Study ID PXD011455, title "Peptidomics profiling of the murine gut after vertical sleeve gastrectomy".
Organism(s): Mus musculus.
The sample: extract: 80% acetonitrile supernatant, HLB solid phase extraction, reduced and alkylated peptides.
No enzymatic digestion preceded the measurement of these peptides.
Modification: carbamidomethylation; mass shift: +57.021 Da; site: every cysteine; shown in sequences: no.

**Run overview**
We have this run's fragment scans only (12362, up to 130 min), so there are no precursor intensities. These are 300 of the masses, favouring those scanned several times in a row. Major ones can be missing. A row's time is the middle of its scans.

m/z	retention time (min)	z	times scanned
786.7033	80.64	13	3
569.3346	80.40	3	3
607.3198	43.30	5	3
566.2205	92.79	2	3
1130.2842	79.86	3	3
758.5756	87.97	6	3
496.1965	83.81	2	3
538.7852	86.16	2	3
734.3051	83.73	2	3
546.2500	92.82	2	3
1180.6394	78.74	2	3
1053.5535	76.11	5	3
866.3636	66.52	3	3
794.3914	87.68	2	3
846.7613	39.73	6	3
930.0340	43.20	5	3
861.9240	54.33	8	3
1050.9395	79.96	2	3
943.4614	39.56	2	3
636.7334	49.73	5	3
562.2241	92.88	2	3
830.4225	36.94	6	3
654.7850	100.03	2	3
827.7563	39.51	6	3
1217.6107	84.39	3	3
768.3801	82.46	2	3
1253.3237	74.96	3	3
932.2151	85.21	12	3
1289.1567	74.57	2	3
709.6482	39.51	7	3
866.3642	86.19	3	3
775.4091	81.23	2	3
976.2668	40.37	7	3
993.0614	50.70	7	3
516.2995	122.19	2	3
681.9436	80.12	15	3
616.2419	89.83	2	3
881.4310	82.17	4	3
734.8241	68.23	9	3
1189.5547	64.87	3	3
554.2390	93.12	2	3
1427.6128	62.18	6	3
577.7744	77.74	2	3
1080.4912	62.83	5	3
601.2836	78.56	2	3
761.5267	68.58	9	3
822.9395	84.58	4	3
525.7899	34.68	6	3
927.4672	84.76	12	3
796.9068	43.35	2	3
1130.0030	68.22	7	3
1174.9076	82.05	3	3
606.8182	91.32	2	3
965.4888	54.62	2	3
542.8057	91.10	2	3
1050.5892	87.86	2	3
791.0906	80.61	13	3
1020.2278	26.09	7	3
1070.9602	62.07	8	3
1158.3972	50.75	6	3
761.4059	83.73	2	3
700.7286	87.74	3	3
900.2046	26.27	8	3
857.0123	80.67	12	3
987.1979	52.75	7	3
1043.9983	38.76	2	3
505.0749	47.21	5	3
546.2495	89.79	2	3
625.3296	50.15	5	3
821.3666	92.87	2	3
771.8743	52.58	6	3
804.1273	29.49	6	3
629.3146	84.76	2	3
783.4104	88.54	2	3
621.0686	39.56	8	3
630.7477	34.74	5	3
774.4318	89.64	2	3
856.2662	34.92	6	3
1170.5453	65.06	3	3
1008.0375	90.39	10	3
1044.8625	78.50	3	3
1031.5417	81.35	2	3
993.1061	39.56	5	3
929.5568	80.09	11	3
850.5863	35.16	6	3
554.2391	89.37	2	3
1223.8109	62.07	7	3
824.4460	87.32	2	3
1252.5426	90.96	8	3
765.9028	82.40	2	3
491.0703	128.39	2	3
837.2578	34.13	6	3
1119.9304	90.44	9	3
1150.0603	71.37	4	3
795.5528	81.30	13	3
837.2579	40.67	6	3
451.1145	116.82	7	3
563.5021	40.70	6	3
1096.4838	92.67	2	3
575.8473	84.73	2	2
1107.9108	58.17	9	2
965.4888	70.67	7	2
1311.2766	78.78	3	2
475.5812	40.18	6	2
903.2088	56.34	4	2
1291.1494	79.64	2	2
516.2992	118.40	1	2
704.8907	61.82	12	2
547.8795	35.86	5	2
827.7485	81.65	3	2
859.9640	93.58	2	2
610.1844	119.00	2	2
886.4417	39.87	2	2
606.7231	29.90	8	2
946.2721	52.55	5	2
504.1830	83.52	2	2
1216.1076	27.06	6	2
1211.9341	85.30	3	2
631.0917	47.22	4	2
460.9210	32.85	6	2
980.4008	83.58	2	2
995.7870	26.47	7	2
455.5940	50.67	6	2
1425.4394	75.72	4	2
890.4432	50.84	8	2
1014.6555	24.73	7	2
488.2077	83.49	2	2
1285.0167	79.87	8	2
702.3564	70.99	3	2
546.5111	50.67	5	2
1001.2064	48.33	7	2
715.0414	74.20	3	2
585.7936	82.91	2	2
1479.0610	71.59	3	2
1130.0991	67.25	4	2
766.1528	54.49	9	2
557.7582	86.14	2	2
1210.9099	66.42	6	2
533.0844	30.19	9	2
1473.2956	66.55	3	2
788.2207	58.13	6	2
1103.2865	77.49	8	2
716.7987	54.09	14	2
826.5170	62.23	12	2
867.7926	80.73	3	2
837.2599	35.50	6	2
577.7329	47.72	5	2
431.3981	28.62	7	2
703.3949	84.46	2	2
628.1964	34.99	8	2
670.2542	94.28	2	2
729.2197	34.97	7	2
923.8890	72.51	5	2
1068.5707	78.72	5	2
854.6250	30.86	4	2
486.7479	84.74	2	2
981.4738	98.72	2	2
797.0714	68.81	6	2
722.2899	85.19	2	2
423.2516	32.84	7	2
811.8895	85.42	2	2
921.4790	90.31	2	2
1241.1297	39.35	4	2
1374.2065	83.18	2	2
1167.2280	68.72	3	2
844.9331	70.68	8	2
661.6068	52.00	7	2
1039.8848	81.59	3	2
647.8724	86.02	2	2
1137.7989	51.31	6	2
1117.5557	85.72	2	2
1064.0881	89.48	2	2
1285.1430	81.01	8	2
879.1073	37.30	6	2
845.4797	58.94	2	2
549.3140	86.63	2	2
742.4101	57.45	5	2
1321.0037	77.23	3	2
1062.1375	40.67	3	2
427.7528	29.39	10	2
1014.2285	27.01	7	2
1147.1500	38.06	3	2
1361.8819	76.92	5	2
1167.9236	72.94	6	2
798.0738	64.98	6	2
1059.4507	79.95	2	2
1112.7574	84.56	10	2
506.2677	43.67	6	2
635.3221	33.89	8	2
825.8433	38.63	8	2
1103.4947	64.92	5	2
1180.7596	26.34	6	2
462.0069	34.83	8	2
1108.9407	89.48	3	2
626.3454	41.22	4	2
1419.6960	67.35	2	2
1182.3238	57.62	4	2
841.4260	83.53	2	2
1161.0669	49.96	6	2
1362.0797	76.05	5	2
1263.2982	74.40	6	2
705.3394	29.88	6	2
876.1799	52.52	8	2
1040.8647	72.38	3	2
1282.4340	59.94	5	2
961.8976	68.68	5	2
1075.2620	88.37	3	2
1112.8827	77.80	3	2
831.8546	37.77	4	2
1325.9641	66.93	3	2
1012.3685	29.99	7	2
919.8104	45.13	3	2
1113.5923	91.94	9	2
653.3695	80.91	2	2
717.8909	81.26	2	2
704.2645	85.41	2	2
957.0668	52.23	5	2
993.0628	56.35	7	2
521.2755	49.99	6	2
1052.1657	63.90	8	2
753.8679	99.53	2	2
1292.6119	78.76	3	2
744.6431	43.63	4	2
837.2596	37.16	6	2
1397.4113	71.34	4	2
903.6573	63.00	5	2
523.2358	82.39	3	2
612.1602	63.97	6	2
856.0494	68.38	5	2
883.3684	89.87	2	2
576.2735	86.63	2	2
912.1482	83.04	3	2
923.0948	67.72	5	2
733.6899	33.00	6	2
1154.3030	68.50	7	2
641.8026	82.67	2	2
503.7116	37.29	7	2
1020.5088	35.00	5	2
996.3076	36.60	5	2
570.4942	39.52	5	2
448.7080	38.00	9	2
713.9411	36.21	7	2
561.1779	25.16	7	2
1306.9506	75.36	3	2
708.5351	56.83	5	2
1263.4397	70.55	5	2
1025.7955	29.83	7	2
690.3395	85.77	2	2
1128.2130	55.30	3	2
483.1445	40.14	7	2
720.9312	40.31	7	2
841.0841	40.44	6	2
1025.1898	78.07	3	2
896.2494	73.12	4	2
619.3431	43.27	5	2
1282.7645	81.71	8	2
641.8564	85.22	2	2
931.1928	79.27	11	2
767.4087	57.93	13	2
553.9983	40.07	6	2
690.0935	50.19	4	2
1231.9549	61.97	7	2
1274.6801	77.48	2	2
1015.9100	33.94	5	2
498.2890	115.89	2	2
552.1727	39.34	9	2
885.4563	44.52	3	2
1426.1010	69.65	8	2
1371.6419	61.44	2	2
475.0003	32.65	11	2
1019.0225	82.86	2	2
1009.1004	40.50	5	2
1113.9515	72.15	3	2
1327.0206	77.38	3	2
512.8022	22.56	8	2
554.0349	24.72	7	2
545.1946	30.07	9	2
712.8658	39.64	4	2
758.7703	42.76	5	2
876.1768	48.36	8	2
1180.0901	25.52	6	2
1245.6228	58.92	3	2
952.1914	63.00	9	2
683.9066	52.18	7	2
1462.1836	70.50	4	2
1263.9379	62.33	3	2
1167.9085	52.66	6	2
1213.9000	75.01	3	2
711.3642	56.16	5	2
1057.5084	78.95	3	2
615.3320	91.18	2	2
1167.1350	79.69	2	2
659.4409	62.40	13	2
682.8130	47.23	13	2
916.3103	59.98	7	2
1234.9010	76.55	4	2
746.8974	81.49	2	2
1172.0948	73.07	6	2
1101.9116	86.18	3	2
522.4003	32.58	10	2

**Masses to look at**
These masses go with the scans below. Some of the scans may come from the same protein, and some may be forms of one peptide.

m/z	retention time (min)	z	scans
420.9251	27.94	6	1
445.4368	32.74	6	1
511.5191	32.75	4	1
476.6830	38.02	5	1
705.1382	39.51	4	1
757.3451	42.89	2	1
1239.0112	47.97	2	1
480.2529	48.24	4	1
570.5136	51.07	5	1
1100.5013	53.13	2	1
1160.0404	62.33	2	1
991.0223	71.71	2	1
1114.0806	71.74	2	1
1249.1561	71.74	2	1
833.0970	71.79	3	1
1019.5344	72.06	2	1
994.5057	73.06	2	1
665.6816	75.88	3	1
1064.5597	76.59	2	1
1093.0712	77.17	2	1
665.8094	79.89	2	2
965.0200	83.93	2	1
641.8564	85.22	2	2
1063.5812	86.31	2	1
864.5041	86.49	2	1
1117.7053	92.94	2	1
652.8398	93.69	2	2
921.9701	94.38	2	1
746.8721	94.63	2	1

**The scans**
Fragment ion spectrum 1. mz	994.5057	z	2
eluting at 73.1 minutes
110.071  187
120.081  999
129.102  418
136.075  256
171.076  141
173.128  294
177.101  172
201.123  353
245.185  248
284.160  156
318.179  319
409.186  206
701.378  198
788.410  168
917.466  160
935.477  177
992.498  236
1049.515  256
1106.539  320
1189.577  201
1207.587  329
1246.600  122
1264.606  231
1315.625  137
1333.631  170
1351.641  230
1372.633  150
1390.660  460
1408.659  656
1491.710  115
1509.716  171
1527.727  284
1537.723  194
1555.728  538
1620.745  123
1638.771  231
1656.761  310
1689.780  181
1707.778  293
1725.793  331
Rank 1: GFLVFHSFGGGTGSGFTSLL [fairly confident]
Source protein: Tubulin alpha-1A chain (Tuba1a, P68369) (or a close relative)
Explained peaks: 245.19 = y2; 318.18 = b3; 701.38 = b6; 788.41 = b7; 935.48 = b8; 992.50 = b9; 1049.52 = b10; 1106.54 = b11; 1207.59 = b12; 1264.61 = b13; 1351.64 = b14; 1408.66 = b15; 1555.73 = b16; 1656.76 = b17; 917.47 = b8-H2O; 1189.58 = b12-H2O; 1246.60 = b13-H2O; 1333.63 = b14-H2O; 1390.66 = b15-H2O; 1537.72 = b16-H2O; 1638.77 = b17-H2O; 1725.79 = b18-H2O; 177.10 = a2; 1527.73 = a16; 173.13 = internal-SL-CO; 201.12 = internal-SL; 110.07 = immonium H; 120.08 = immonium F

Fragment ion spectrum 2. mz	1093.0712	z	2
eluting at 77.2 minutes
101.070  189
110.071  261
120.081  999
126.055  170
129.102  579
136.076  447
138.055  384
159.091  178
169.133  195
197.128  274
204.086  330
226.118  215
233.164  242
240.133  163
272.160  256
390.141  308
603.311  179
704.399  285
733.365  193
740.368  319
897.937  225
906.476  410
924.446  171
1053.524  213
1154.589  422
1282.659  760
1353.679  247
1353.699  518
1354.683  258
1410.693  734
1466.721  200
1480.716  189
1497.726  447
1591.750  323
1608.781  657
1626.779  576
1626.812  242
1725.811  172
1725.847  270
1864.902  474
Rank 1: FIDNIFRFTQAGSEVSALLG [fairly confident]
Source protein: ATP synthase F(1) complex catalytic subunit beta, mitochondrial (Atp5f1b, P56480)
Explained peaks: 603.31 = b5; 906.48 = b7; 1154.59 = b9; 1282.66 = b10; 1353.70 = b11; 1410.69 = b12; 1497.73 = b13; 1626.78 = b14; 1725.85 = b15; 1480.72 = b13-NH3; 740.37 = b13-H2O^2; 1608.78 = b14-H2O; 897.94 = b16-H2O^2; 233.16 = a2; 272.16 = internal-SAL; 101.07 = immonium Q; 120.08 = immonium F

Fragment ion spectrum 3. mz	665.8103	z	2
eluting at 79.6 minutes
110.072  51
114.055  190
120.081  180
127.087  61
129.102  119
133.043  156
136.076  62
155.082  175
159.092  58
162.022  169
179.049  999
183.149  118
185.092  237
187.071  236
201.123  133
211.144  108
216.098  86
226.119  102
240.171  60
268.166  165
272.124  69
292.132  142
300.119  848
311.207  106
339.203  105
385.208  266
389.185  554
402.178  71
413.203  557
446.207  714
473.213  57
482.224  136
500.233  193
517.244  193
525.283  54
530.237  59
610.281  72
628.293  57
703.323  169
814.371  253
Rank 1: [Acetyl]-AADISQWAGPLC [confident]
Source protein: Phosphatidylethanolamine-binding protein 1 (Pebp1, P70296)
Explained peaks: 179.05 = y1; 292.13 = y2; 389.19 = y3; 446.21 = y4; 517.24 = y5; 703.32 = y6; 114.06 = b1; 185.09 = b2; 300.12 = b3; 413.20 = b4; 500.23 = b5; 628.29 = b6; 814.37 = b7; 482.22 = b5-H2O; 610.28 = b6-H2O; 272.12 = a3; 385.21 = a4; 127.09 = internal-GP-CO; 155.08 = internal-GP; 183.15 = internal-PL-CO; 187.07 = internal-AD; 201.12 = internal-IS; 211.14 = internal-PL; 216.10 = internal-SQ; 226.12 = internal-AGP; 268.17 = internal-GPL; 339.20 = internal-AGPL; 402.18 = internal-SQW; 473.21 = internal-SQWA; 133.04 = immonium C(cam); 159.09 = immonium W

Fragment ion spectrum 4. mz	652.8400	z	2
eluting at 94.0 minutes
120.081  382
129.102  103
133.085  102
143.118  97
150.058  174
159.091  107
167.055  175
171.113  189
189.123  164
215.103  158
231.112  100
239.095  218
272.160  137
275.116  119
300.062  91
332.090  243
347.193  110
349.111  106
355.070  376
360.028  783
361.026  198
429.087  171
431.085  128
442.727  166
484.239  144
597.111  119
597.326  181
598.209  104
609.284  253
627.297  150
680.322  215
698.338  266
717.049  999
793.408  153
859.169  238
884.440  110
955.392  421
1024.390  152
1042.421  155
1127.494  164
Rank 1: [Acetyl]-ATPDSLALFTGLG [fairly confident]
Source protein: Glutamine--tRNA ligase (Qars1, Q8BML9)
Explained peaks: 189.12 = y2; 347.19 = y4; 215.10 = b2; 627.30 = b6; 698.34 = b7; 171.11 = y2-H2O; 609.28 = b6-H2O; 680.32 = b7-H2O; 793.41 = b8-H2O; 272.16 = internal-SLA; 484.24 = internal-PDSLA; 597.33 = internal-PDSLAL; 120.08 = immonium F

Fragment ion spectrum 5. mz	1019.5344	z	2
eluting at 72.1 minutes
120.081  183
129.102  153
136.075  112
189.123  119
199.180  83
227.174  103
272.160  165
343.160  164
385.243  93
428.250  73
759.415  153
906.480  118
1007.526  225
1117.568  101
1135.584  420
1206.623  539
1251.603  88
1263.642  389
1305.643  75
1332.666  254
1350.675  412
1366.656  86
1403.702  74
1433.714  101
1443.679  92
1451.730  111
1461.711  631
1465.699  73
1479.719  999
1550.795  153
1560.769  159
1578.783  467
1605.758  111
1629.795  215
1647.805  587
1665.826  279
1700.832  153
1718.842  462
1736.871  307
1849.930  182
Relative to scan 2, this peptide measures about 147.07 Da lighter. Shifted by that mass: scan 2's b7 to 759.42 (b6 here), b9 to 1007.53 (b8 here), b10 to 1135.58 (b9 here), b11 to 1206.62 (b10 here), b12 to 1263.64 (b11 here).
Rank 1: IDNIFRFTQAGSEVSALLG [confident]
Source protein: ATP synthase F(1) complex catalytic subunit beta, mitochondrial (Atp5f1b, P56480)
Explained peaks: 189.12 = y2; 343.16 = b3; 759.42 = b6; 906.48 = b7; 1007.53 = b8; 1135.58 = b9; 1206.62 = b10; 1263.64 = b11; 1350.68 = b12; 1479.72 = b13; 1578.78 = b14; 1665.83 = b15; 1849.93 = b17; 1117.57 = b9-H2O; 1332.67 = b12-H2O; 1461.71 = b13-H2O; 1560.77 = b14-H2O; 1647.81 = b15-H2O; 1718.84 = b16-H2O; 1451.73 = a13; 1550.80 = a14; 199.18 = internal-LL-CO; 227.17 = internal-LL; 272.16 = internal-SAL; 385.24 = internal-SALL; 120.08 = immonium F

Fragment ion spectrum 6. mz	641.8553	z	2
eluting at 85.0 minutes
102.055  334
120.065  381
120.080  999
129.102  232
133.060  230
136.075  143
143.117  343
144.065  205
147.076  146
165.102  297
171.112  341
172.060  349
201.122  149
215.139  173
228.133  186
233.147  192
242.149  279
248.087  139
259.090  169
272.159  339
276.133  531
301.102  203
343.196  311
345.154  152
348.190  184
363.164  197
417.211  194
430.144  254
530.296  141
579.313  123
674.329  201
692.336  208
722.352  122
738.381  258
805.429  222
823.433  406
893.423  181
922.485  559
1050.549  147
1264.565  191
Rank 1: FQSFLSLVAGLT [confident]
Source protein: Protein S100-A10 (S100a10, P08207)
Explained peaks: 120.07 = y1; 233.15 = y2; 276.13 = b2; 363.16 = b3; 823.43 = b7; 922.49 = b8; 1050.55 = b10; 102.06 = y1-H2O; 215.14 = y2-H2O; 272.16 = y3-H2O; 343.20 = y4-H2O; 345.15 = b3-H2O; 692.34 = b6-H2O; 805.43 = b7-H2O; 143.12 = internal-VA-CO; 171.11 = internal-VA; 201.12 = internal-LS; 228.13 = internal-VAG; 242.15 = internal-AGL; 348.19 = internal-SFL; 120.08 = immonium F

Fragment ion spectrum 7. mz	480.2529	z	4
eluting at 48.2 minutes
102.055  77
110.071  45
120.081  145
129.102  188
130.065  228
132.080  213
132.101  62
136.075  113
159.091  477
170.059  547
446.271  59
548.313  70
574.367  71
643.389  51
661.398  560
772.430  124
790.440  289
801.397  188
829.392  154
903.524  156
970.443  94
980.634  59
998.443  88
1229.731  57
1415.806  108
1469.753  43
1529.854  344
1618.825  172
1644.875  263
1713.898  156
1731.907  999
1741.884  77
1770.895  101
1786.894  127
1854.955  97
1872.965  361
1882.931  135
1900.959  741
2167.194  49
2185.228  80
Rank 1: WSDNWRGIIESKRASL [confident]
Source protein: 5'(3')-deoxyribonucleotidase, cytosolic type (Nt5c, Q9JM14)
Explained peaks: 132.10 = y1; 446.27 = y4; 574.37 = y5; 661.40 = y6; 790.44 = y7; 903.52 = y8; 1229.73 = y11; 1415.81 = y12; 1529.85 = y13; 1644.88 = y14; 1731.91 = y15; 1786.89 = b15; 643.39 = y6-H2O; 772.43 = y7-H2O; 1713.90 = y15-H2O; 998.44 = b8-NH3; 102.06 = immonium E; 159.09 = immonium W

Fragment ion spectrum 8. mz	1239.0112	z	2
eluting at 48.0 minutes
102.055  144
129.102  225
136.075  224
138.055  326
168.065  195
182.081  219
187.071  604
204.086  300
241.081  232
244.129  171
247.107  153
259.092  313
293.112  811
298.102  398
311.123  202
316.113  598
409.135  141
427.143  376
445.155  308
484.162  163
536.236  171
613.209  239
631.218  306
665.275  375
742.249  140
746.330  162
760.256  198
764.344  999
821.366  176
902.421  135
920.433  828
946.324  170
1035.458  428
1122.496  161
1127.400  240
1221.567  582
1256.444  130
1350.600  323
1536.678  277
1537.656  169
Rank 1: KDYEEVGVDSVEGEGEEEGEEY [confident]
Source protein: Tubulin alpha-1A chain (Tuba1a, P68369) (or a close relative)
Explained peaks: 182.08 = y1; 311.12 = y2; 1127.40 = y10; 1256.44 = y11; 244.13 = b2; 536.24 = b4; 665.28 = b5; 764.34 = b6; 821.37 = b7; 920.43 = b8; 1035.46 = b9; 1122.50 = b10; 1221.57 = b11; 1350.60 = b12; 1536.68 = b14; 293.11 = y2-H2O; 746.33 = b6-H2O; 902.42 = b8-H2O; 187.07 = internal-EG; 241.08 = internal-EE-H2O; 259.09 = internal-EE; 298.10 = internal-EGE-H2O; 316.11 = internal-EGE; 445.16 = internal-EGEE; 102.06 = immonium E; 136.08 = immonium Y

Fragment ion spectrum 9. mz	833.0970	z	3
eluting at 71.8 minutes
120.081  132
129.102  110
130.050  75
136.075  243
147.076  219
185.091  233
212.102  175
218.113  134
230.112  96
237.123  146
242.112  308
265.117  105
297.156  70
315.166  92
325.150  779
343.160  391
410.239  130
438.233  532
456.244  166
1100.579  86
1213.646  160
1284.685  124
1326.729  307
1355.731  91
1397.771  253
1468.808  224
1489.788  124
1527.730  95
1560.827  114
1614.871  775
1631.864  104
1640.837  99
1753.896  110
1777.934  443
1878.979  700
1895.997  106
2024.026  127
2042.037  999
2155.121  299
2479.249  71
Rank 1: [Acetyl]-AAGTLYTYPENWRAFKALIAAQ [fairly confident]
Source protein: Elongation factor 1-gamma (Eef1g, Q9D8N0)
Explained peaks: 147.08 = y1; 218.11 = y2; 1614.87 = y14; 1777.93 = y15; 1878.98 = y16; 2042.04 = y17; 2155.12 = y18; 185.09 = b2; 242.11 = b3; 343.16 = b4; 456.24 = b5; 130.05 = y1-NH3; 2024.03 = y17-H2O; 325.15 = b4-H2O; 438.23 = b5-H2O; 315.17 = a4; 212.10 = internal-AGT-H2O; 230.11 = internal-AGT; 237.12 = internal-YT-CO; 265.12 = internal-YT; 120.08 = immonium F; 136.08 = immonium Y

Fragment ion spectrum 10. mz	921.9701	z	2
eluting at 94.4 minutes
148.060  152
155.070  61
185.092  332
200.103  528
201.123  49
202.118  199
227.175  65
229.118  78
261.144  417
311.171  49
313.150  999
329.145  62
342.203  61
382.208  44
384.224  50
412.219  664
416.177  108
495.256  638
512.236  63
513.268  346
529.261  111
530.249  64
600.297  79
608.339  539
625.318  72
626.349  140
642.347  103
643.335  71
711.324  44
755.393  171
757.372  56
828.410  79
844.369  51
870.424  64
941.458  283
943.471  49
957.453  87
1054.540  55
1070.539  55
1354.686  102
Rank 1: [Acetyl]-AAQVTLEDALSNVDLLE [confident]
Source protein: Cytoplasmic FMR1-interacting protein 1 (Cyfip1, Q7TMB8)
Explained peaks: 148.06 = y1; 261.14 = y2; 185.09 = b2; 313.15 = b3; 412.22 = b4; 513.27 = b5; 626.35 = b6; 755.39 = b7; 870.42 = b8; 941.46 = b9; 1054.54 = b10; 1354.69 = b13; 1070.54 = y10-H2O; 495.26 = b5-H2O; 608.34 = b6-H2O; 384.22 = a4; 200.10 = internal-AQ; 201.12 = internal-VT; 227.18 = internal-LL; 229.12 = internal-DL; 329.15 = internal-NVD; 342.20 = internal-DLL; 416.18 = internal-SNVD

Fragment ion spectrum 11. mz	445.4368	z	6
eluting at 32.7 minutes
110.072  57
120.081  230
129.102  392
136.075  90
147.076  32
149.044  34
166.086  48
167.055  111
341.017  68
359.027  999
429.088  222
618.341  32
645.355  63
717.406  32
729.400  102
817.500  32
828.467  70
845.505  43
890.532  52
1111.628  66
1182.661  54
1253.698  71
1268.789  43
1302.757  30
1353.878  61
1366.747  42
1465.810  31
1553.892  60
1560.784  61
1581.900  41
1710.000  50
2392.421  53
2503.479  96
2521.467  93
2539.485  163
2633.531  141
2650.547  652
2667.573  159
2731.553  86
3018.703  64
Rank 1: KTVRFNVLKVTKAAGTKKQFQKF [fairly confident]
Source protein: Small ribosomal subunit protein uS17 (Rps11, P62281)
Explained peaks: 166.09 = y1; 1111.63 = y9; 1182.66 = y10; 1253.70 = y11; 1581.90 = y14; 1710.00 = y15; 2539.49 = y22; 845.51 = b7; 618.34 = y11-H2O^2; 1465.81 = y13-NH3; 2521.47 = y22-H2O; 729.40 = b6-NH3; 828.47 = b7-NH3; 1268.79 = b11-H2O; 817.50 = a7; 2667.57 = parent; 120.08 = immonium F

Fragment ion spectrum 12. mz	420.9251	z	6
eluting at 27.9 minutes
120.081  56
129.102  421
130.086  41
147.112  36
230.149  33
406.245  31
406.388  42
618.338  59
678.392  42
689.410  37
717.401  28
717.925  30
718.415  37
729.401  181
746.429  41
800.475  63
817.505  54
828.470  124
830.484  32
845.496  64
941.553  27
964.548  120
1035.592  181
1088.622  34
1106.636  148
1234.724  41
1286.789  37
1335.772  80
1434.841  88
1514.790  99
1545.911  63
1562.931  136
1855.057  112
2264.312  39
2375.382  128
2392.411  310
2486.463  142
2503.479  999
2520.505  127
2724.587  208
Against scan 11, the neutral mass is about 147.07 Da lighter. Shared peaks include that scan's b7. Moved by the same mass: scan 11's y9 to 964.55 (y8 here), y10 to 1035.59 (y9 here), y11 to 1106.64 (y10 here), y14 to 1434.84 (y13 here), y15 to 1562.93 (y14 here).
Rank 1: KTVRFNVLKVTKAAGTKKQFQK [confident]
Source protein: Small ribosomal subunit protein uS17 (Rps11, P62281)
Explained peaks: 147.11 = y1; 678.39 = y5; 964.55 = y8; 1035.59 = y9; 1106.64 = y10; 1234.72 = y11; 1335.77 = y12; 1434.84 = y13; 717.93 = y13^2; 1562.93 = y14; 2392.41 = y21; 230.15 = b2; 746.43 = b6; 845.50 = b7; 1286.79 = b11; 129.10 = y1-H2O; 130.09 = y1-NH3; 1088.62 = y10-H2O; 1545.91 = y14-NH3; 2375.38 = y21-NH3; 729.40 = b6-NH3; 828.47 = b7-NH3; 941.55 = b8-NH3; 817.51 = a7; 2520.51 = parent; 120.08 = immonium F

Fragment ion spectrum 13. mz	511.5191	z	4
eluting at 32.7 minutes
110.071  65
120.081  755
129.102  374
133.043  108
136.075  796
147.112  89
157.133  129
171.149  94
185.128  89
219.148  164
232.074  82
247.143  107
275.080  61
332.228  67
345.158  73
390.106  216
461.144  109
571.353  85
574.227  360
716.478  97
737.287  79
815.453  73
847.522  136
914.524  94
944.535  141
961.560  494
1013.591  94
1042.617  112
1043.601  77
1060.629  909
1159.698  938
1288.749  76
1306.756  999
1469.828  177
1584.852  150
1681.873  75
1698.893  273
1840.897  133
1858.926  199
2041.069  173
Rank 1: IACNDYFVVNMKQKGKK [confident]
Source protein: Protein S100-A10 (S100a10, P08207)
Explained peaks: 147.11 = y1; 332.23 = y3; 716.48 = y6; 847.52 = y7; 961.56 = y8; 1060.63 = y9; 1159.70 = y10; 1306.76 = y11; 1469.83 = y12; 1584.85 = y13; 1698.89 = y14; 1858.93 = y15; 185.13 = b2; 345.16 = b3; 574.23 = b5; 737.29 = b6; 129.10 = y1-H2O; 571.35 = y5-NH3; 944.54 = y8-NH3; 1043.60 = y9-NH3; 1681.87 = y14-NH3; 157.13 = a2; 219.15 = internal-FV-CO; 232.07 = internal-AC; 247.14 = internal-FV; 275.08 = internal-CN; 390.11 = internal-CND; 461.14 = internal-ACND; 120.08 = immonium F; 133.04 = immonium C(cam); 136.08 = immonium Y

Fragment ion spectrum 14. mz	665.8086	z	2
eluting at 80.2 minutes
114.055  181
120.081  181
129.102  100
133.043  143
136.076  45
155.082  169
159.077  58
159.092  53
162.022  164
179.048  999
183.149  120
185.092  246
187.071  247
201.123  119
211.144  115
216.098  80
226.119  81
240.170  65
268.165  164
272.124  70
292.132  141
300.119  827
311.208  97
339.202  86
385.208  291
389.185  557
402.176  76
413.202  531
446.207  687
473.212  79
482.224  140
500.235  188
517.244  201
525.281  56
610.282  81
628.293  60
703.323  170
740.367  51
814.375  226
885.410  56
Same precursor as scan 3. Shared peaks include that scan's b6, b7, y1, y2, y3, y4, y5 and y6.
Rank 1: [Acetyl]-AADISQWAGPLC [confident]
Source protein: Phosphatidylethanolamine-binding protein 1 (Pebp1, P70296)
Explained peaks: 179.05 = y1; 292.13 = y2; 389.19 = y3; 446.21 = y4; 517.24 = y5; 703.32 = y6; 114.06 = b1; 185.09 = b2; 300.12 = b3; 413.20 = b4; 500.24 = b5; 628.29 = b6; 814.38 = b7; 885.41 = b8; 482.22 = b5-H2O; 610.28 = b6-H2O; 272.12 = a3; 385.21 = a4; 155.08 = internal-GP; 159.08 = internal-AD-CO; 183.15 = internal-PL-CO; 187.07 = internal-AD; 201.12 = internal-IS; 211.14 = internal-PL; 216.10 = internal-SQ; 226.12 = internal-AGP; 268.17 = internal-GPL; 339.20 = internal-AGPL; 402.18 = internal-SQW; 473.21 = internal-SQWA; 133.04 = immonium C(cam); 159.09 = immonium W

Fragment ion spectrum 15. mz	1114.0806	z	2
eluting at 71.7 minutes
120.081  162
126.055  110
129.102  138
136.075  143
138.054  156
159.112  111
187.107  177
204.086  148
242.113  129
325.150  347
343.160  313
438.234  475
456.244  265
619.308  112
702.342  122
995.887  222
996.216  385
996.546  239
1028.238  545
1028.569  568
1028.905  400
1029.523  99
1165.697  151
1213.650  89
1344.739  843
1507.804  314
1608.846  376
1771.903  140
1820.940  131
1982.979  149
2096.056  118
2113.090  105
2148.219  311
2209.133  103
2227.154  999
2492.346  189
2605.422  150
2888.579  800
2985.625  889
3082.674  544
Compared with scan 9, this peptide measures about 270.12 Da lighter. Recurring here: scan 9's b3, b4 and b5. Shifted by that mass: scan 9's y14 to 1344.74 (y11 here), y15 to 1507.80 (y12 here), y16 to 1608.85 (y13 here), y17 to 1771.90 (y14 here).
Rank 1: [Acetyl]-AAGTLYTYPENWRAFKALI [fairly confident]
Source protein: Elongation factor 1-gamma (Eef1g, Q9D8N0)
Explained peaks: 1344.74 = y11; 1507.80 = y12; 1608.85 = y13; 1771.90 = y14; 242.11 = b3; 343.16 = b4; 456.24 = b5; 619.31 = b6; 1982.98 = b17; 2096.06 = b18; 325.15 = b4-H2O; 438.23 = b5-H2O; 702.34 = b7-H2O; 2227.15 = parent; 120.08 = immonium F; 136.08 = immonium Y

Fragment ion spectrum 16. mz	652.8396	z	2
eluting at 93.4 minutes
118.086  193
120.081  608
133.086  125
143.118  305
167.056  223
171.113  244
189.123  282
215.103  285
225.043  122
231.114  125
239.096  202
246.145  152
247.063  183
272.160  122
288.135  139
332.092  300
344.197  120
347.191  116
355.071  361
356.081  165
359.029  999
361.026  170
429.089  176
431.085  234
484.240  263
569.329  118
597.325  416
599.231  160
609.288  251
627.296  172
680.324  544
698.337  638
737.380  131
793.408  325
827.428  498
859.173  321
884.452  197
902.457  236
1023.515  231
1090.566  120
The same precursor as scan 4. The peaks in common include scan 4's b2, b6, b7, y2 and y4.
Rank 1: [Acetyl]-ATPDSLALFTGLG [confident]
Source protein: Glutamine--tRNA ligase (Qars1, Q8BML9)
Explained peaks: 189.12 = y2; 246.15 = y3; 347.19 = y4; 215.10 = b2; 627.30 = b6; 698.34 = b7; 171.11 = y2-H2O; 609.29 = b6-H2O; 680.32 = b7-H2O; 793.41 = b8-H2O; 272.16 = internal-SLA; 484.24 = internal-PDSLA; 597.33 = internal-PDSLAL; 120.08 = immonium F

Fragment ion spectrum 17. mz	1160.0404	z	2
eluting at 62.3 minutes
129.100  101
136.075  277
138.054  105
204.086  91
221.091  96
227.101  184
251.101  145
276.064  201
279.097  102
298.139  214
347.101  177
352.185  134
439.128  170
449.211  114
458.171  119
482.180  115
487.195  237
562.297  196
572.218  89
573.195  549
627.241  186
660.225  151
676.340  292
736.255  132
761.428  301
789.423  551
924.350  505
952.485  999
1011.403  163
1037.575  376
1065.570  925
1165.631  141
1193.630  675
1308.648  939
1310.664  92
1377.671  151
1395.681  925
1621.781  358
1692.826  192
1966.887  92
Rank 1: REYLNLYLQDSPEACDYGL [confident]
Source protein: Glutathione S-transferase omega-1 (Gsto1, O09131)
Explained peaks: 352.19 = y3; 627.24 = y5; 1011.40 = y9; 449.21 = b3; 562.30 = b4; 676.34 = b5; 789.42 = b6; 952.49 = b7; 1065.57 = b8; 1193.63 = b9; 1308.65 = b10; 1395.68 = b11; 1621.78 = b13; 1692.83 = b14; 1377.67 = b11-H2O; 761.43 = a6; 1037.58 = a8; 1165.63 = a9; 221.09 = internal-YG; 227.10 = internal-PE; 251.10 = internal-DY-CO; 276.06 = internal-CD; 279.10 = internal-DY; 298.14 = internal-PEA; 347.10 = internal-ACD; 439.13 = internal-CDY; 458.17 = internal-PEAC; 573.20 = internal-PEACD; 736.26 = internal-PEACDY; 136.08 = immonium Y

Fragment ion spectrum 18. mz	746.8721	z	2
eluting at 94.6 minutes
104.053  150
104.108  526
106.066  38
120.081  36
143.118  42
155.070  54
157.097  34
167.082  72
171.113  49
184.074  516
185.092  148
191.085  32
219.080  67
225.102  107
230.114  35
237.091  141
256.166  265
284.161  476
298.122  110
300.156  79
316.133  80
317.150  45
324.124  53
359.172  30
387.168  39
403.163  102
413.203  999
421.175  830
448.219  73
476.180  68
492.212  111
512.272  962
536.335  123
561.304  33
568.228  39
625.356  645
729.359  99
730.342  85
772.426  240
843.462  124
Rank 1: [Acetyl]-AGLEVLFASAAPSMS [confident]
Source protein: Proteasome inhibitor PI31 subunit (Psmf1, Q8BHL8)
Explained peaks: 237.09 = y2; 324.12 = y3; 421.18 = y4; 492.21 = y5; 284.16 = b3; 413.20 = b4; 512.27 = b5; 625.36 = b6; 772.43 = b7; 843.46 = b8; 219.08 = y2-H2O; 403.16 = y4-H2O; 256.17 = a3; 143.12 = internal-GL-CO; 157.10 = internal-PS-CO; 167.08 = internal-PS-H2O; 171.11 = internal-GL; 185.09 = internal-PS; 230.11 = internal-ASA; 298.12 = internal-PSM-H2O; 300.16 = internal-GLE; 316.13 = internal-PSM; 387.17 = internal-APSM; 104.05 = immonium M; 120.08 = immonium F

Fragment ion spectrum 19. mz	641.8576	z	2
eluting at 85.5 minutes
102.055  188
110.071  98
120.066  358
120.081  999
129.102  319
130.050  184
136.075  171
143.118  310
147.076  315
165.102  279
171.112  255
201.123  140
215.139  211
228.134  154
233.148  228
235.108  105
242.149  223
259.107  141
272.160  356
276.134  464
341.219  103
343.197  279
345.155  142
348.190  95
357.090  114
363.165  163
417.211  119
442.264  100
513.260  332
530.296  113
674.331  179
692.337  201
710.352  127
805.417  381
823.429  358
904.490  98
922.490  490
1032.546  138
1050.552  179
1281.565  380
The same precursor as scan 6. The peaks in common include that scan's b2, b3, b7, b8, b10, y1 and y2.
Rank 1: FQSFLSLVAGLT [confident]
Source protein: Protein S100-A10 (S100a10, P08207)
Explained peaks: 120.07 = y1; 233.15 = y2; 276.13 = b2; 363.17 = b3; 710.35 = b6; 823.43 = b7; 922.49 = b8; 1050.55 = b10; 102.06 = y1-H2O; 215.14 = y2-H2O; 272.16 = y3-H2O; 343.20 = y4-H2O; 442.26 = y5-H2O; 259.11 = b2-NH3; 345.16 = b3-H2O; 692.34 = b6-H2O; 805.42 = b7-H2O; 904.49 = b8-H2O; 1032.55 = b10-H2O; 143.12 = internal-VA-CO; 171.11 = internal-VA; 201.12 = internal-LS; 228.13 = internal-VAG; 235.11 = internal-SF; 242.15 = internal-AGL; 341.22 = internal-LVAG; 348.19 = internal-SFL; 120.08 = immonium F

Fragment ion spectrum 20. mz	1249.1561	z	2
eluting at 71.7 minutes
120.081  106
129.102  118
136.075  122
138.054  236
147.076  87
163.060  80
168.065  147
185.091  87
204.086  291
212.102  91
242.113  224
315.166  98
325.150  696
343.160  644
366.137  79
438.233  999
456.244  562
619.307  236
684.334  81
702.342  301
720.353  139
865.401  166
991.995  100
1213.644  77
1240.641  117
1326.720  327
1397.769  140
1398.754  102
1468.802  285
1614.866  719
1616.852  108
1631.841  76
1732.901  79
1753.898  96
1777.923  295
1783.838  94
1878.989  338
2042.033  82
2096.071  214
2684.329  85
Same neutral mass as scan 9, in a different charge state and at about the same time. The peaks in common include that scan's b3, b4, b5, y1, y14, y15, y16 and y17.
Rank 1: [Acetyl]-AAGTLYTYPENWRAFKALIAAQ [fairly confident]
Source protein: Elongation factor 1-gamma (Eef1g, Q9D8N0)
Explained peaks: 147.08 = y1; 1614.87 = y14; 1777.92 = y15; 1878.99 = y16; 2042.03 = y17; 185.09 = b2; 242.11 = b3; 343.16 = b4; 456.24 = b5; 619.31 = b6; 720.35 = b7; 1783.84 = b15; 992.00 = b17^2; 2096.07 = b18; 325.15 = b4-H2O; 438.23 = b5-H2O; 702.34 = b7-H2O; 865.40 = b8-H2O; 315.17 = a4; 1240.64 = parent-NH3^2; 120.08 = immonium F; 136.08 = immonium Y

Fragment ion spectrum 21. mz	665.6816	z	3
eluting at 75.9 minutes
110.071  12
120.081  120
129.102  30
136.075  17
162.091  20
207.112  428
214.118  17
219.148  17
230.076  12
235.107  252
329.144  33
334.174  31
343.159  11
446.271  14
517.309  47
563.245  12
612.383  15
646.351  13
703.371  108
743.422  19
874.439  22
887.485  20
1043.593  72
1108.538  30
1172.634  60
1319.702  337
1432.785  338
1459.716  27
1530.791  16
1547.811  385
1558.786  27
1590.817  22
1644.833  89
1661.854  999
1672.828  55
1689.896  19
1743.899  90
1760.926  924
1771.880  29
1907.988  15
Rank 1: SFVNDIFERIAGEASRLA [confident]
Source protein: Histone H2B type 1-C/E/G (H2bc4, Q6ZWY9) (or a close relative)
Explained peaks: 446.27 = y4; 517.31 = y5; 646.35 = y6; 703.37 = y7; 887.49 = y9; 1043.59 = y10; 1172.63 = y11; 1319.70 = y12; 1432.79 = y13; 1547.81 = y14; 1661.85 = y15; 1760.93 = y16; 1907.99 = y17; 235.11 = b2; 334.17 = b3; 563.25 = b5; 1108.54 = b9; 1530.79 = y14-NH3; 1644.83 = y15-NH3; 1743.90 = y16-NH3; 207.11 = a2; 214.12 = internal-VN; 230.08 = internal-ND; 329.14 = internal-VND; 343.16 = internal-NDI; 120.08 = immonium F

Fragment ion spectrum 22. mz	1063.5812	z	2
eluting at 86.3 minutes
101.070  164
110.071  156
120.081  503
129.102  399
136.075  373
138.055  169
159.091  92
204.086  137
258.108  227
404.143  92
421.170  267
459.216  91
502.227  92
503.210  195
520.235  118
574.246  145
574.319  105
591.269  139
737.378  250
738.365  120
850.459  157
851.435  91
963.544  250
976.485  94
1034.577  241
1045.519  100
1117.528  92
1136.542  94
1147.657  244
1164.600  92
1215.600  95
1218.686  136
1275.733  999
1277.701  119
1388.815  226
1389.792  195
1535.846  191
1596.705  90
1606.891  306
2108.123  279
Rank 1: QEYVAFLGALALIYNEALK [confident]
Source protein: Protein S100-A6 (S100a6, P14069)
Explained peaks: 574.32 = y5; 737.38 = y6; 850.46 = y7; 963.54 = y8; 1034.58 = y9; 1147.66 = y10; 1218.69 = y11; 1275.73 = y12; 1388.82 = y13; 1535.85 = y14; 1606.89 = y15; 258.11 = b2; 421.17 = b3; 520.24 = b4; 591.27 = b5; 851.44 = b7; 1389.79 = b13; 129.10 = y1-H2O; 404.14 = b3-NH3; 502.23 = b4-H2O; 503.21 = b4-NH3; 574.25 = b5-NH3; 101.07 = a1; 120.08 = immonium F; 136.08 = immonium Y

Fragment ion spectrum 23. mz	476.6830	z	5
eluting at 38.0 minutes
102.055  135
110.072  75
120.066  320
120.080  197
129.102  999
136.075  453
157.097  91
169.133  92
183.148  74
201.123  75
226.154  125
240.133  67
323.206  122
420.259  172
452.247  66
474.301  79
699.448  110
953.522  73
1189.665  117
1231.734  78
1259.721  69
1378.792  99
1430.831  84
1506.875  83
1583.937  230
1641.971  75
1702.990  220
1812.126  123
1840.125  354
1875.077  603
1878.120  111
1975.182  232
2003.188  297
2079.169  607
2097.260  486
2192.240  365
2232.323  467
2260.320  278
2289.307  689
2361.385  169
Rank 1: [Acetyl]-SKPPPKPVKPGQVKVFRALYT [fairly confident]
Source protein: Osteoclast-stimulating factor 1 (Ostf1, Q62422)
Explained peaks: 120.07 = y1; 1378.79 = y12; 1506.88 = y13; 1702.99 = y15; 452.25 = b4; 2097.26 = b19; 2260.32 = b20; 2232.32 = y20-H2O; 240.13 = b2-H2O; 102.06 = a1; 323.21 = internal-KPP; 420.26 = internal-KPPP; 120.08 = immonium F; 136.08 = immonium Y

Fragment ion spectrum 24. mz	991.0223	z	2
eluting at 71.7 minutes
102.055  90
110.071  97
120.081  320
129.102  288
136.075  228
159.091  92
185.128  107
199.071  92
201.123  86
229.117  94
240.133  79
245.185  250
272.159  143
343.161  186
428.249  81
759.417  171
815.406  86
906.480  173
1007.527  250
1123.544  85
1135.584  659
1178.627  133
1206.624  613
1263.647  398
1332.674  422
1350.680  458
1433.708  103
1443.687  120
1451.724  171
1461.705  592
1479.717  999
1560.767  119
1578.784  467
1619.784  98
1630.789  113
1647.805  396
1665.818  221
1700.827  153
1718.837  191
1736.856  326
Against scan 5, the neutral mass is about 57.02 Da lighter. Shared peaks include that scan's b8, b9, b10, b11, b12, b13, b14 and b15.
Rank 1: IDNIFRFTQAGSEVSALL [confident]
Source protein: ATP synthase F(1) complex catalytic subunit beta, mitochondrial (Atp5f1b, P56480)
Explained peaks: 245.19 = y2; 229.12 = b2; 343.16 = b3; 759.42 = b6; 906.48 = b7; 1007.53 = b8; 1135.58 = b9; 1206.62 = b10; 1263.65 = b11; 1350.68 = b12; 1479.72 = b13; 1578.78 = b14; 1665.82 = b15; 1736.86 = b16; 1332.67 = b12-H2O; 1461.71 = b13-H2O; 1560.77 = b14-H2O; 1647.81 = b15-H2O; 1718.84 = b16-H2O; 201.12 = a2; 1178.63 = a10; 1451.72 = a13; 185.13 = internal-AL; 272.16 = internal-SAL; 102.06 = immonium E; 120.08 = immonium F

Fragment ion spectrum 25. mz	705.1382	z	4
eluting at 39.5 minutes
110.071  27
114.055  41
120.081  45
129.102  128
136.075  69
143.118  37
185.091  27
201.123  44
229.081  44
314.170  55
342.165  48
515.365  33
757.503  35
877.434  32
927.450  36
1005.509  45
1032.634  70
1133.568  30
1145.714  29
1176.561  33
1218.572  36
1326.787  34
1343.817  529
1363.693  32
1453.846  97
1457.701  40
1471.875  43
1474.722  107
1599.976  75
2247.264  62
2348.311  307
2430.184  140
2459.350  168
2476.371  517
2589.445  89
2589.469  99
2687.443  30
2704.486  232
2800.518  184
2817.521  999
Rank 1: [Acetyl]-ADIQTERAYQKQPTIFQNKKRVL [confident]
Source protein: Small ribosomal subunit protein uS17 (Rps11, P62281)
Explained peaks: 515.37 = y4; 757.50 = y6; 1032.63 = y8; 1145.71 = y9; 1343.82 = y11; 1471.88 = y12; 1599.98 = y13; 2247.26 = y18; 2348.31 = y19; 2476.37 = y20; 2589.47 = y21; 2704.49 = y22; 114.06 = b1; 229.08 = b2; 342.17 = b3; 927.45 = b8; 1218.57 = b10; 1474.72 = b12; 1326.79 = y11-NH3; 1453.85 = y12-H2O; 2459.35 = y20-NH3; 2687.44 = y22-NH3; 1457.70 = b12-NH3; 314.17 = a3; 2817.52 = parent; 120.08 = immonium F; 136.08 = immonium Y

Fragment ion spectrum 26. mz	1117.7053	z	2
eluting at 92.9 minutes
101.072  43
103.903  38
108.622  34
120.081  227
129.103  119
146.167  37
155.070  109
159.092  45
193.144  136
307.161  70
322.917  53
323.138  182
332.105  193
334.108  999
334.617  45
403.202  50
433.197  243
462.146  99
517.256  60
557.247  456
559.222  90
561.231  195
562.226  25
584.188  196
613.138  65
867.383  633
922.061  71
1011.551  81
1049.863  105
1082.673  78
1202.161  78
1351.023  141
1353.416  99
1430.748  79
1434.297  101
Rank 1: unidentified

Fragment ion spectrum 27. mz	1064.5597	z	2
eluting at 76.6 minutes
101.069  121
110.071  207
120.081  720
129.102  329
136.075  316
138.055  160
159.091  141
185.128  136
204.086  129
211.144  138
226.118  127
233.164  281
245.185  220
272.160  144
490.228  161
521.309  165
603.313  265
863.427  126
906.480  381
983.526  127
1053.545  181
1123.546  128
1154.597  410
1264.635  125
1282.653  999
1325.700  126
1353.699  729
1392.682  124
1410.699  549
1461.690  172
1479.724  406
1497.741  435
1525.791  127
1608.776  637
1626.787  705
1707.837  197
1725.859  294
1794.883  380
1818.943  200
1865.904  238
Compared with scan 2, this peptide measures about 57.02 Da lighter. Recurring here: that scan's b7, b9, b10, b11, b12, b13, b14 and b15.
Rank 1: FIDNIFRFTQAGSEVSALL [confident]
Source protein: ATP synthase F(1) complex catalytic subunit beta, mitochondrial (Atp5f1b, P56480)
Explained peaks: 245.19 = y2; 1525.79 = y14; 490.23 = b4; 603.31 = b5; 906.48 = b7; 1053.55 = b8; 1154.60 = b9; 1282.65 = b10; 1353.70 = b11; 1410.70 = b12; 1497.74 = b13; 1626.79 = b14; 1725.86 = b15; 863.43 = b15^2; 1264.64 = b10-H2O; 1479.72 = b13-H2O; 1608.78 = b14-H2O; 1707.84 = b15-H2O; 1794.88 = b16-H2O; 1865.90 = b17-H2O; 233.16 = a2; 1325.70 = a11; 185.13 = internal-AL; 272.16 = internal-SAL; 101.07 = immonium Q; 120.08 = immonium F

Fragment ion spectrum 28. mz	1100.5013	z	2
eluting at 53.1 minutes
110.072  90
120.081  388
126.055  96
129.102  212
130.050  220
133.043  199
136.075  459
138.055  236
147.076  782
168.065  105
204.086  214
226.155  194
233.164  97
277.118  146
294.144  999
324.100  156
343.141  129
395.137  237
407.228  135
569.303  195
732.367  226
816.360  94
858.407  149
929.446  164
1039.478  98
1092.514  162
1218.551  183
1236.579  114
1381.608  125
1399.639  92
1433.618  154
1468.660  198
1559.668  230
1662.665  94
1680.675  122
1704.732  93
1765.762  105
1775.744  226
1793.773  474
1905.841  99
Rank 1: ISCPKGSQAYGSYCYALFQ [confident]
Source protein: Regenerating islet-derived protein 3-beta (Reg3b, P35230)
Explained peaks: 147.08 = y1; 294.14 = y2; 407.23 = y3; 858.41 = b8; 929.45 = b9; 1092.51 = b10; 1236.58 = b12; 1399.64 = b13; 1559.67 = b14; 1793.77 = b16; 130.05 = y1-NH3; 277.12 = y2-NH3; 343.14 = b3-H2O; 1218.55 = b12-H2O; 1381.61 = b13-H2O; 1704.73 = b15-H2O; 1775.74 = b16-H2O; 1765.76 = a16; 226.16 = internal-PK; 324.10 = internal-YC; 395.14 = internal-CYA; 569.30 = internal-PKGSQA; 120.08 = immonium F; 133.04 = immonium C(cam); 136.08 = immonium Y

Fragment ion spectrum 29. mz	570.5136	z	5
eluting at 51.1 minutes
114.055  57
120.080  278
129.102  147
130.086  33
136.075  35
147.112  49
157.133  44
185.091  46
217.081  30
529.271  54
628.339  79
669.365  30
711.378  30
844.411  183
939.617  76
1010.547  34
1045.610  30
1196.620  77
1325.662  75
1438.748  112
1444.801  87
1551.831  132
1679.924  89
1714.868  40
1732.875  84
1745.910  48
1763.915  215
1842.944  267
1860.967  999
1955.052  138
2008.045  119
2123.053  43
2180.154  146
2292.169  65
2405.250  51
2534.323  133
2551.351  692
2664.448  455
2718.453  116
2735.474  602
Rank 1: [Acetyl]-AALTRNPQFQKLLEWHRANSANLK [confident]
Source protein: Glucose-6-phosphate isomerase (Gpi, P06745)
Explained peaks: 147.11 = y1; 1010.55 = y9; 1196.62 = y10; 1325.66 = y11; 1438.75 = y12; 1551.83 = y13; 1679.92 = y14; 1955.05 = y16; 2180.15 = y18; 2551.35 = y21; 2664.45 = y22; 2735.47 = y23; 114.06 = b1; 185.09 = b2; 669.37 = b6; 129.10 = y1-H2O; 130.09 = y1-NH3; 628.34 = y6-H2O; 2534.32 = y21-NH3; 2718.45 = y23-NH3; 120.08 = immonium F

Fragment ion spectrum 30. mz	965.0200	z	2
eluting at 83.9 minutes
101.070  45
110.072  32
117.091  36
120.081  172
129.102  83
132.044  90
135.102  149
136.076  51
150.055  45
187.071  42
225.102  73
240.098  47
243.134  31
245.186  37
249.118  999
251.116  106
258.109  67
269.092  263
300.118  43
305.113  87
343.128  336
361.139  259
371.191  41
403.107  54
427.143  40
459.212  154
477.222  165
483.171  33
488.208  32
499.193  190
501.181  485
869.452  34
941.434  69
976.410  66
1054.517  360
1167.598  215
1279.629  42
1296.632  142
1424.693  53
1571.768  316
Rank 1: [Acetyl]-AGEQKPSSNLLEQFILL [confident]
Source protein: COP9 signalosome complex subunit 7b (Cops7b, Q8BV13)
Explained peaks: 245.19 = y2; 300.12 = b3; 941.43 = b9; 1054.52 = b10; 1167.60 = b11; 1296.63 = b12; 1424.69 = b13; 1571.77 = b14; 1279.63 = b12-NH3; 371.19 = internal-LEQ; 101.07 = immonium Q; 120.08 = immonium F

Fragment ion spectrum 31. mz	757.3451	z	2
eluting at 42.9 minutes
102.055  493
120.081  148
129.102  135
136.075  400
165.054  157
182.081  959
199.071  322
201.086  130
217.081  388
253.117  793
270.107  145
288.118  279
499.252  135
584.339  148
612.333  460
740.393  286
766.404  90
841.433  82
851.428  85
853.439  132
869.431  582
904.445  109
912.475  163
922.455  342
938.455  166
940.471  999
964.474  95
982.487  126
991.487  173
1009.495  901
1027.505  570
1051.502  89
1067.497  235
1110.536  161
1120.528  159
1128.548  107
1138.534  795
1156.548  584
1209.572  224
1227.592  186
Rank 1: TDADFAQAVAAAAEY [leaning]
Source protein: Roundabout homolog 1 (Robo1, O89026), if the peptide is right
Explained peaks: 182.08 = y1; 964.47 = y10; 217.08 = b2; 288.12 = b3; 199.07 = b2-H2O; 270.11 = b3-H2O; 102.06 = immonium E; 120.08 = immonium F; 136.08 = immonium Y

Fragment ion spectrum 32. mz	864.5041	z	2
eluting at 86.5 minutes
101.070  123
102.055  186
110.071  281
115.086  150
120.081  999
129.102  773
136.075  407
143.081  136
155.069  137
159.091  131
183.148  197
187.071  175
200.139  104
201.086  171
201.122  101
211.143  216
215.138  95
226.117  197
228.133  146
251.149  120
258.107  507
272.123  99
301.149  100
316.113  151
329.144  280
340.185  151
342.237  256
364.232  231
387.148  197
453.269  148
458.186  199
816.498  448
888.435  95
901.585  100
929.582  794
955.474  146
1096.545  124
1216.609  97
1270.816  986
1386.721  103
Rank 1: AADAEPLEIILHLPLL [fairly confident]
Source protein: NHP2-like protein 1 (Snu13, Q9D0T1)
Explained peaks: 342.24 = y3; 1270.82 = y11; 143.08 = b2; 258.11 = b3; 329.14 = b4; 458.19 = b5; 115.09 = a2; 301.15 = a4; 316.11 = internal-DAE; 340.19 = internal-EPL; 364.23 = internal-ILH; 387.15 = internal-ADAE; 453.27 = internal-PLEI; 102.06 = immonium E; 110.07 = immonium H

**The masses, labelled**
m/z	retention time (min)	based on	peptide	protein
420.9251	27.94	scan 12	KTVRFNVLKVTKAAGTKKQFQK	Rps11
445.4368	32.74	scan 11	KTVRFNVLKVTKAAGTKKQFQKF	Rps11
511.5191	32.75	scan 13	IACNDYFVVNMKQKGKK	S100a10
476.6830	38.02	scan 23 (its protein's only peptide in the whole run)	[Acetyl]-SKPPPKPVKPGQVKVFRALYT	Ostf1 (rests on one peptide)
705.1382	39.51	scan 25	[Acetyl]-ADIQTERAYQKQPTIFQNKKRVL	Rps11
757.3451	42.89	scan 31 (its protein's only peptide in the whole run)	TDADFAQAVAAAAEY (uncertain)	Robo1, if the peptide is right (rests on one peptide)
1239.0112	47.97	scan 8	KDYEEVGVDSVEGEGEEEGEEY	Tuba1a (or a close relative)
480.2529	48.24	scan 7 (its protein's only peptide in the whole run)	WSDNWRGIIESKRASL	Nt5c (rests on one peptide)
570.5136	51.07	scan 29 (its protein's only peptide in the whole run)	[Acetyl]-AALTRNPQFQKLLEWHRANSANLK	Gpi (rests on one peptide)
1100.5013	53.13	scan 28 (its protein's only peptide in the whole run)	ISCPKGSQAYGSYCYALFQ	Reg3b (rests on one peptide)
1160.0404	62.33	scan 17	REYLNLYLQDSPEACDYGL	Gsto1
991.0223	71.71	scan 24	IDNIFRFTQAGSEVSALL	Atp5f1b
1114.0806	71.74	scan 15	[Acetyl]-AAGTLYTYPENWRAFKALI	Eef1g
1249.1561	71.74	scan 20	[Acetyl]-AAGTLYTYPENWRAFKALIAAQ	Eef1g
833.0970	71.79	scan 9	[Acetyl]-AAGTLYTYPENWRAFKALIAAQ	Eef1g
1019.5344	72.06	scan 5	IDNIFRFTQAGSEVSALLG	Atp5f1b
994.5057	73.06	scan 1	GFLVFHSFGGGTGSGFTSLL	Tuba1a (or a close relative)
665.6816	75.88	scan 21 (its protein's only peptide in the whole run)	SFVNDIFERIAGEASRLA	H2bc4 (or a close relative) (rests on one peptide)
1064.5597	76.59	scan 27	FIDNIFRFTQAGSEVSALL	Atp5f1b
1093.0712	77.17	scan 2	FIDNIFRFTQAGSEVSALLG	Atp5f1b
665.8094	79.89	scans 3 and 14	[Acetyl]-AADISQWAGPLC	Pebp1
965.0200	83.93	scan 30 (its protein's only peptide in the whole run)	[Acetyl]-AGEQKPSSNLLEQFILL	Cops7b (rests on one peptide)
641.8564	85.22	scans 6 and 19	FQSFLSLVAGLT	S100a10
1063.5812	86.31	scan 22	QEYVAFLGALALIYNEALK	S100a6
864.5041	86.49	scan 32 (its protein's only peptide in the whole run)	AADAEPLEIILHLPLL	Snu13 (rests on one peptide)
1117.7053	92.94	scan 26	no label	-
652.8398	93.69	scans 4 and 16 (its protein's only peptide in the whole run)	[Acetyl]-ATPDSLALFTGLG	Qars1 (rests on one peptide)
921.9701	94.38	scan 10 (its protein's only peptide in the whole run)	[Acetyl]-AAQVTLEDALSNVDLLE	Cyfip1 (rests on one peptide)
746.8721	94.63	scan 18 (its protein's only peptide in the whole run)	[Acetyl]-AGLEVLFASAAPSMS	Psmf1 (rests on one peptide)

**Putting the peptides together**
- Scans 1 and 8: 2 peptides of Tubulin alpha-1A chain (Tuba1a, P68369). These scans cover residues 134-153 and 430-451 of its 451 residues. Each could also come from a close relative.
- Scans 2, 5, 24 and 27: 4 peptides of ATP synthase F(1) complex catalytic subunit beta, mitochondrial (Atp5f1b, P56480). These scans cover residues 304-323 of its 529 residues.
- Scans 6, 13 and 19: 2 peptides of Protein S100-A10 (S100a10, P08207). These scans cover residues 69-97 of its 97 residues.
- Scans 9, 15 and 20: 2 peptides of Elongation factor 1-gamma (Eef1g, Q9D8N0). These scans cover residues 2-23 of its 437 residues.
- Scans 11, 12 and 25: 3 peptides of Small ribosomal subunit protein uS17 (Rps11, P62281). These scans cover residues 2-24 and 136-158 of its 158 residues.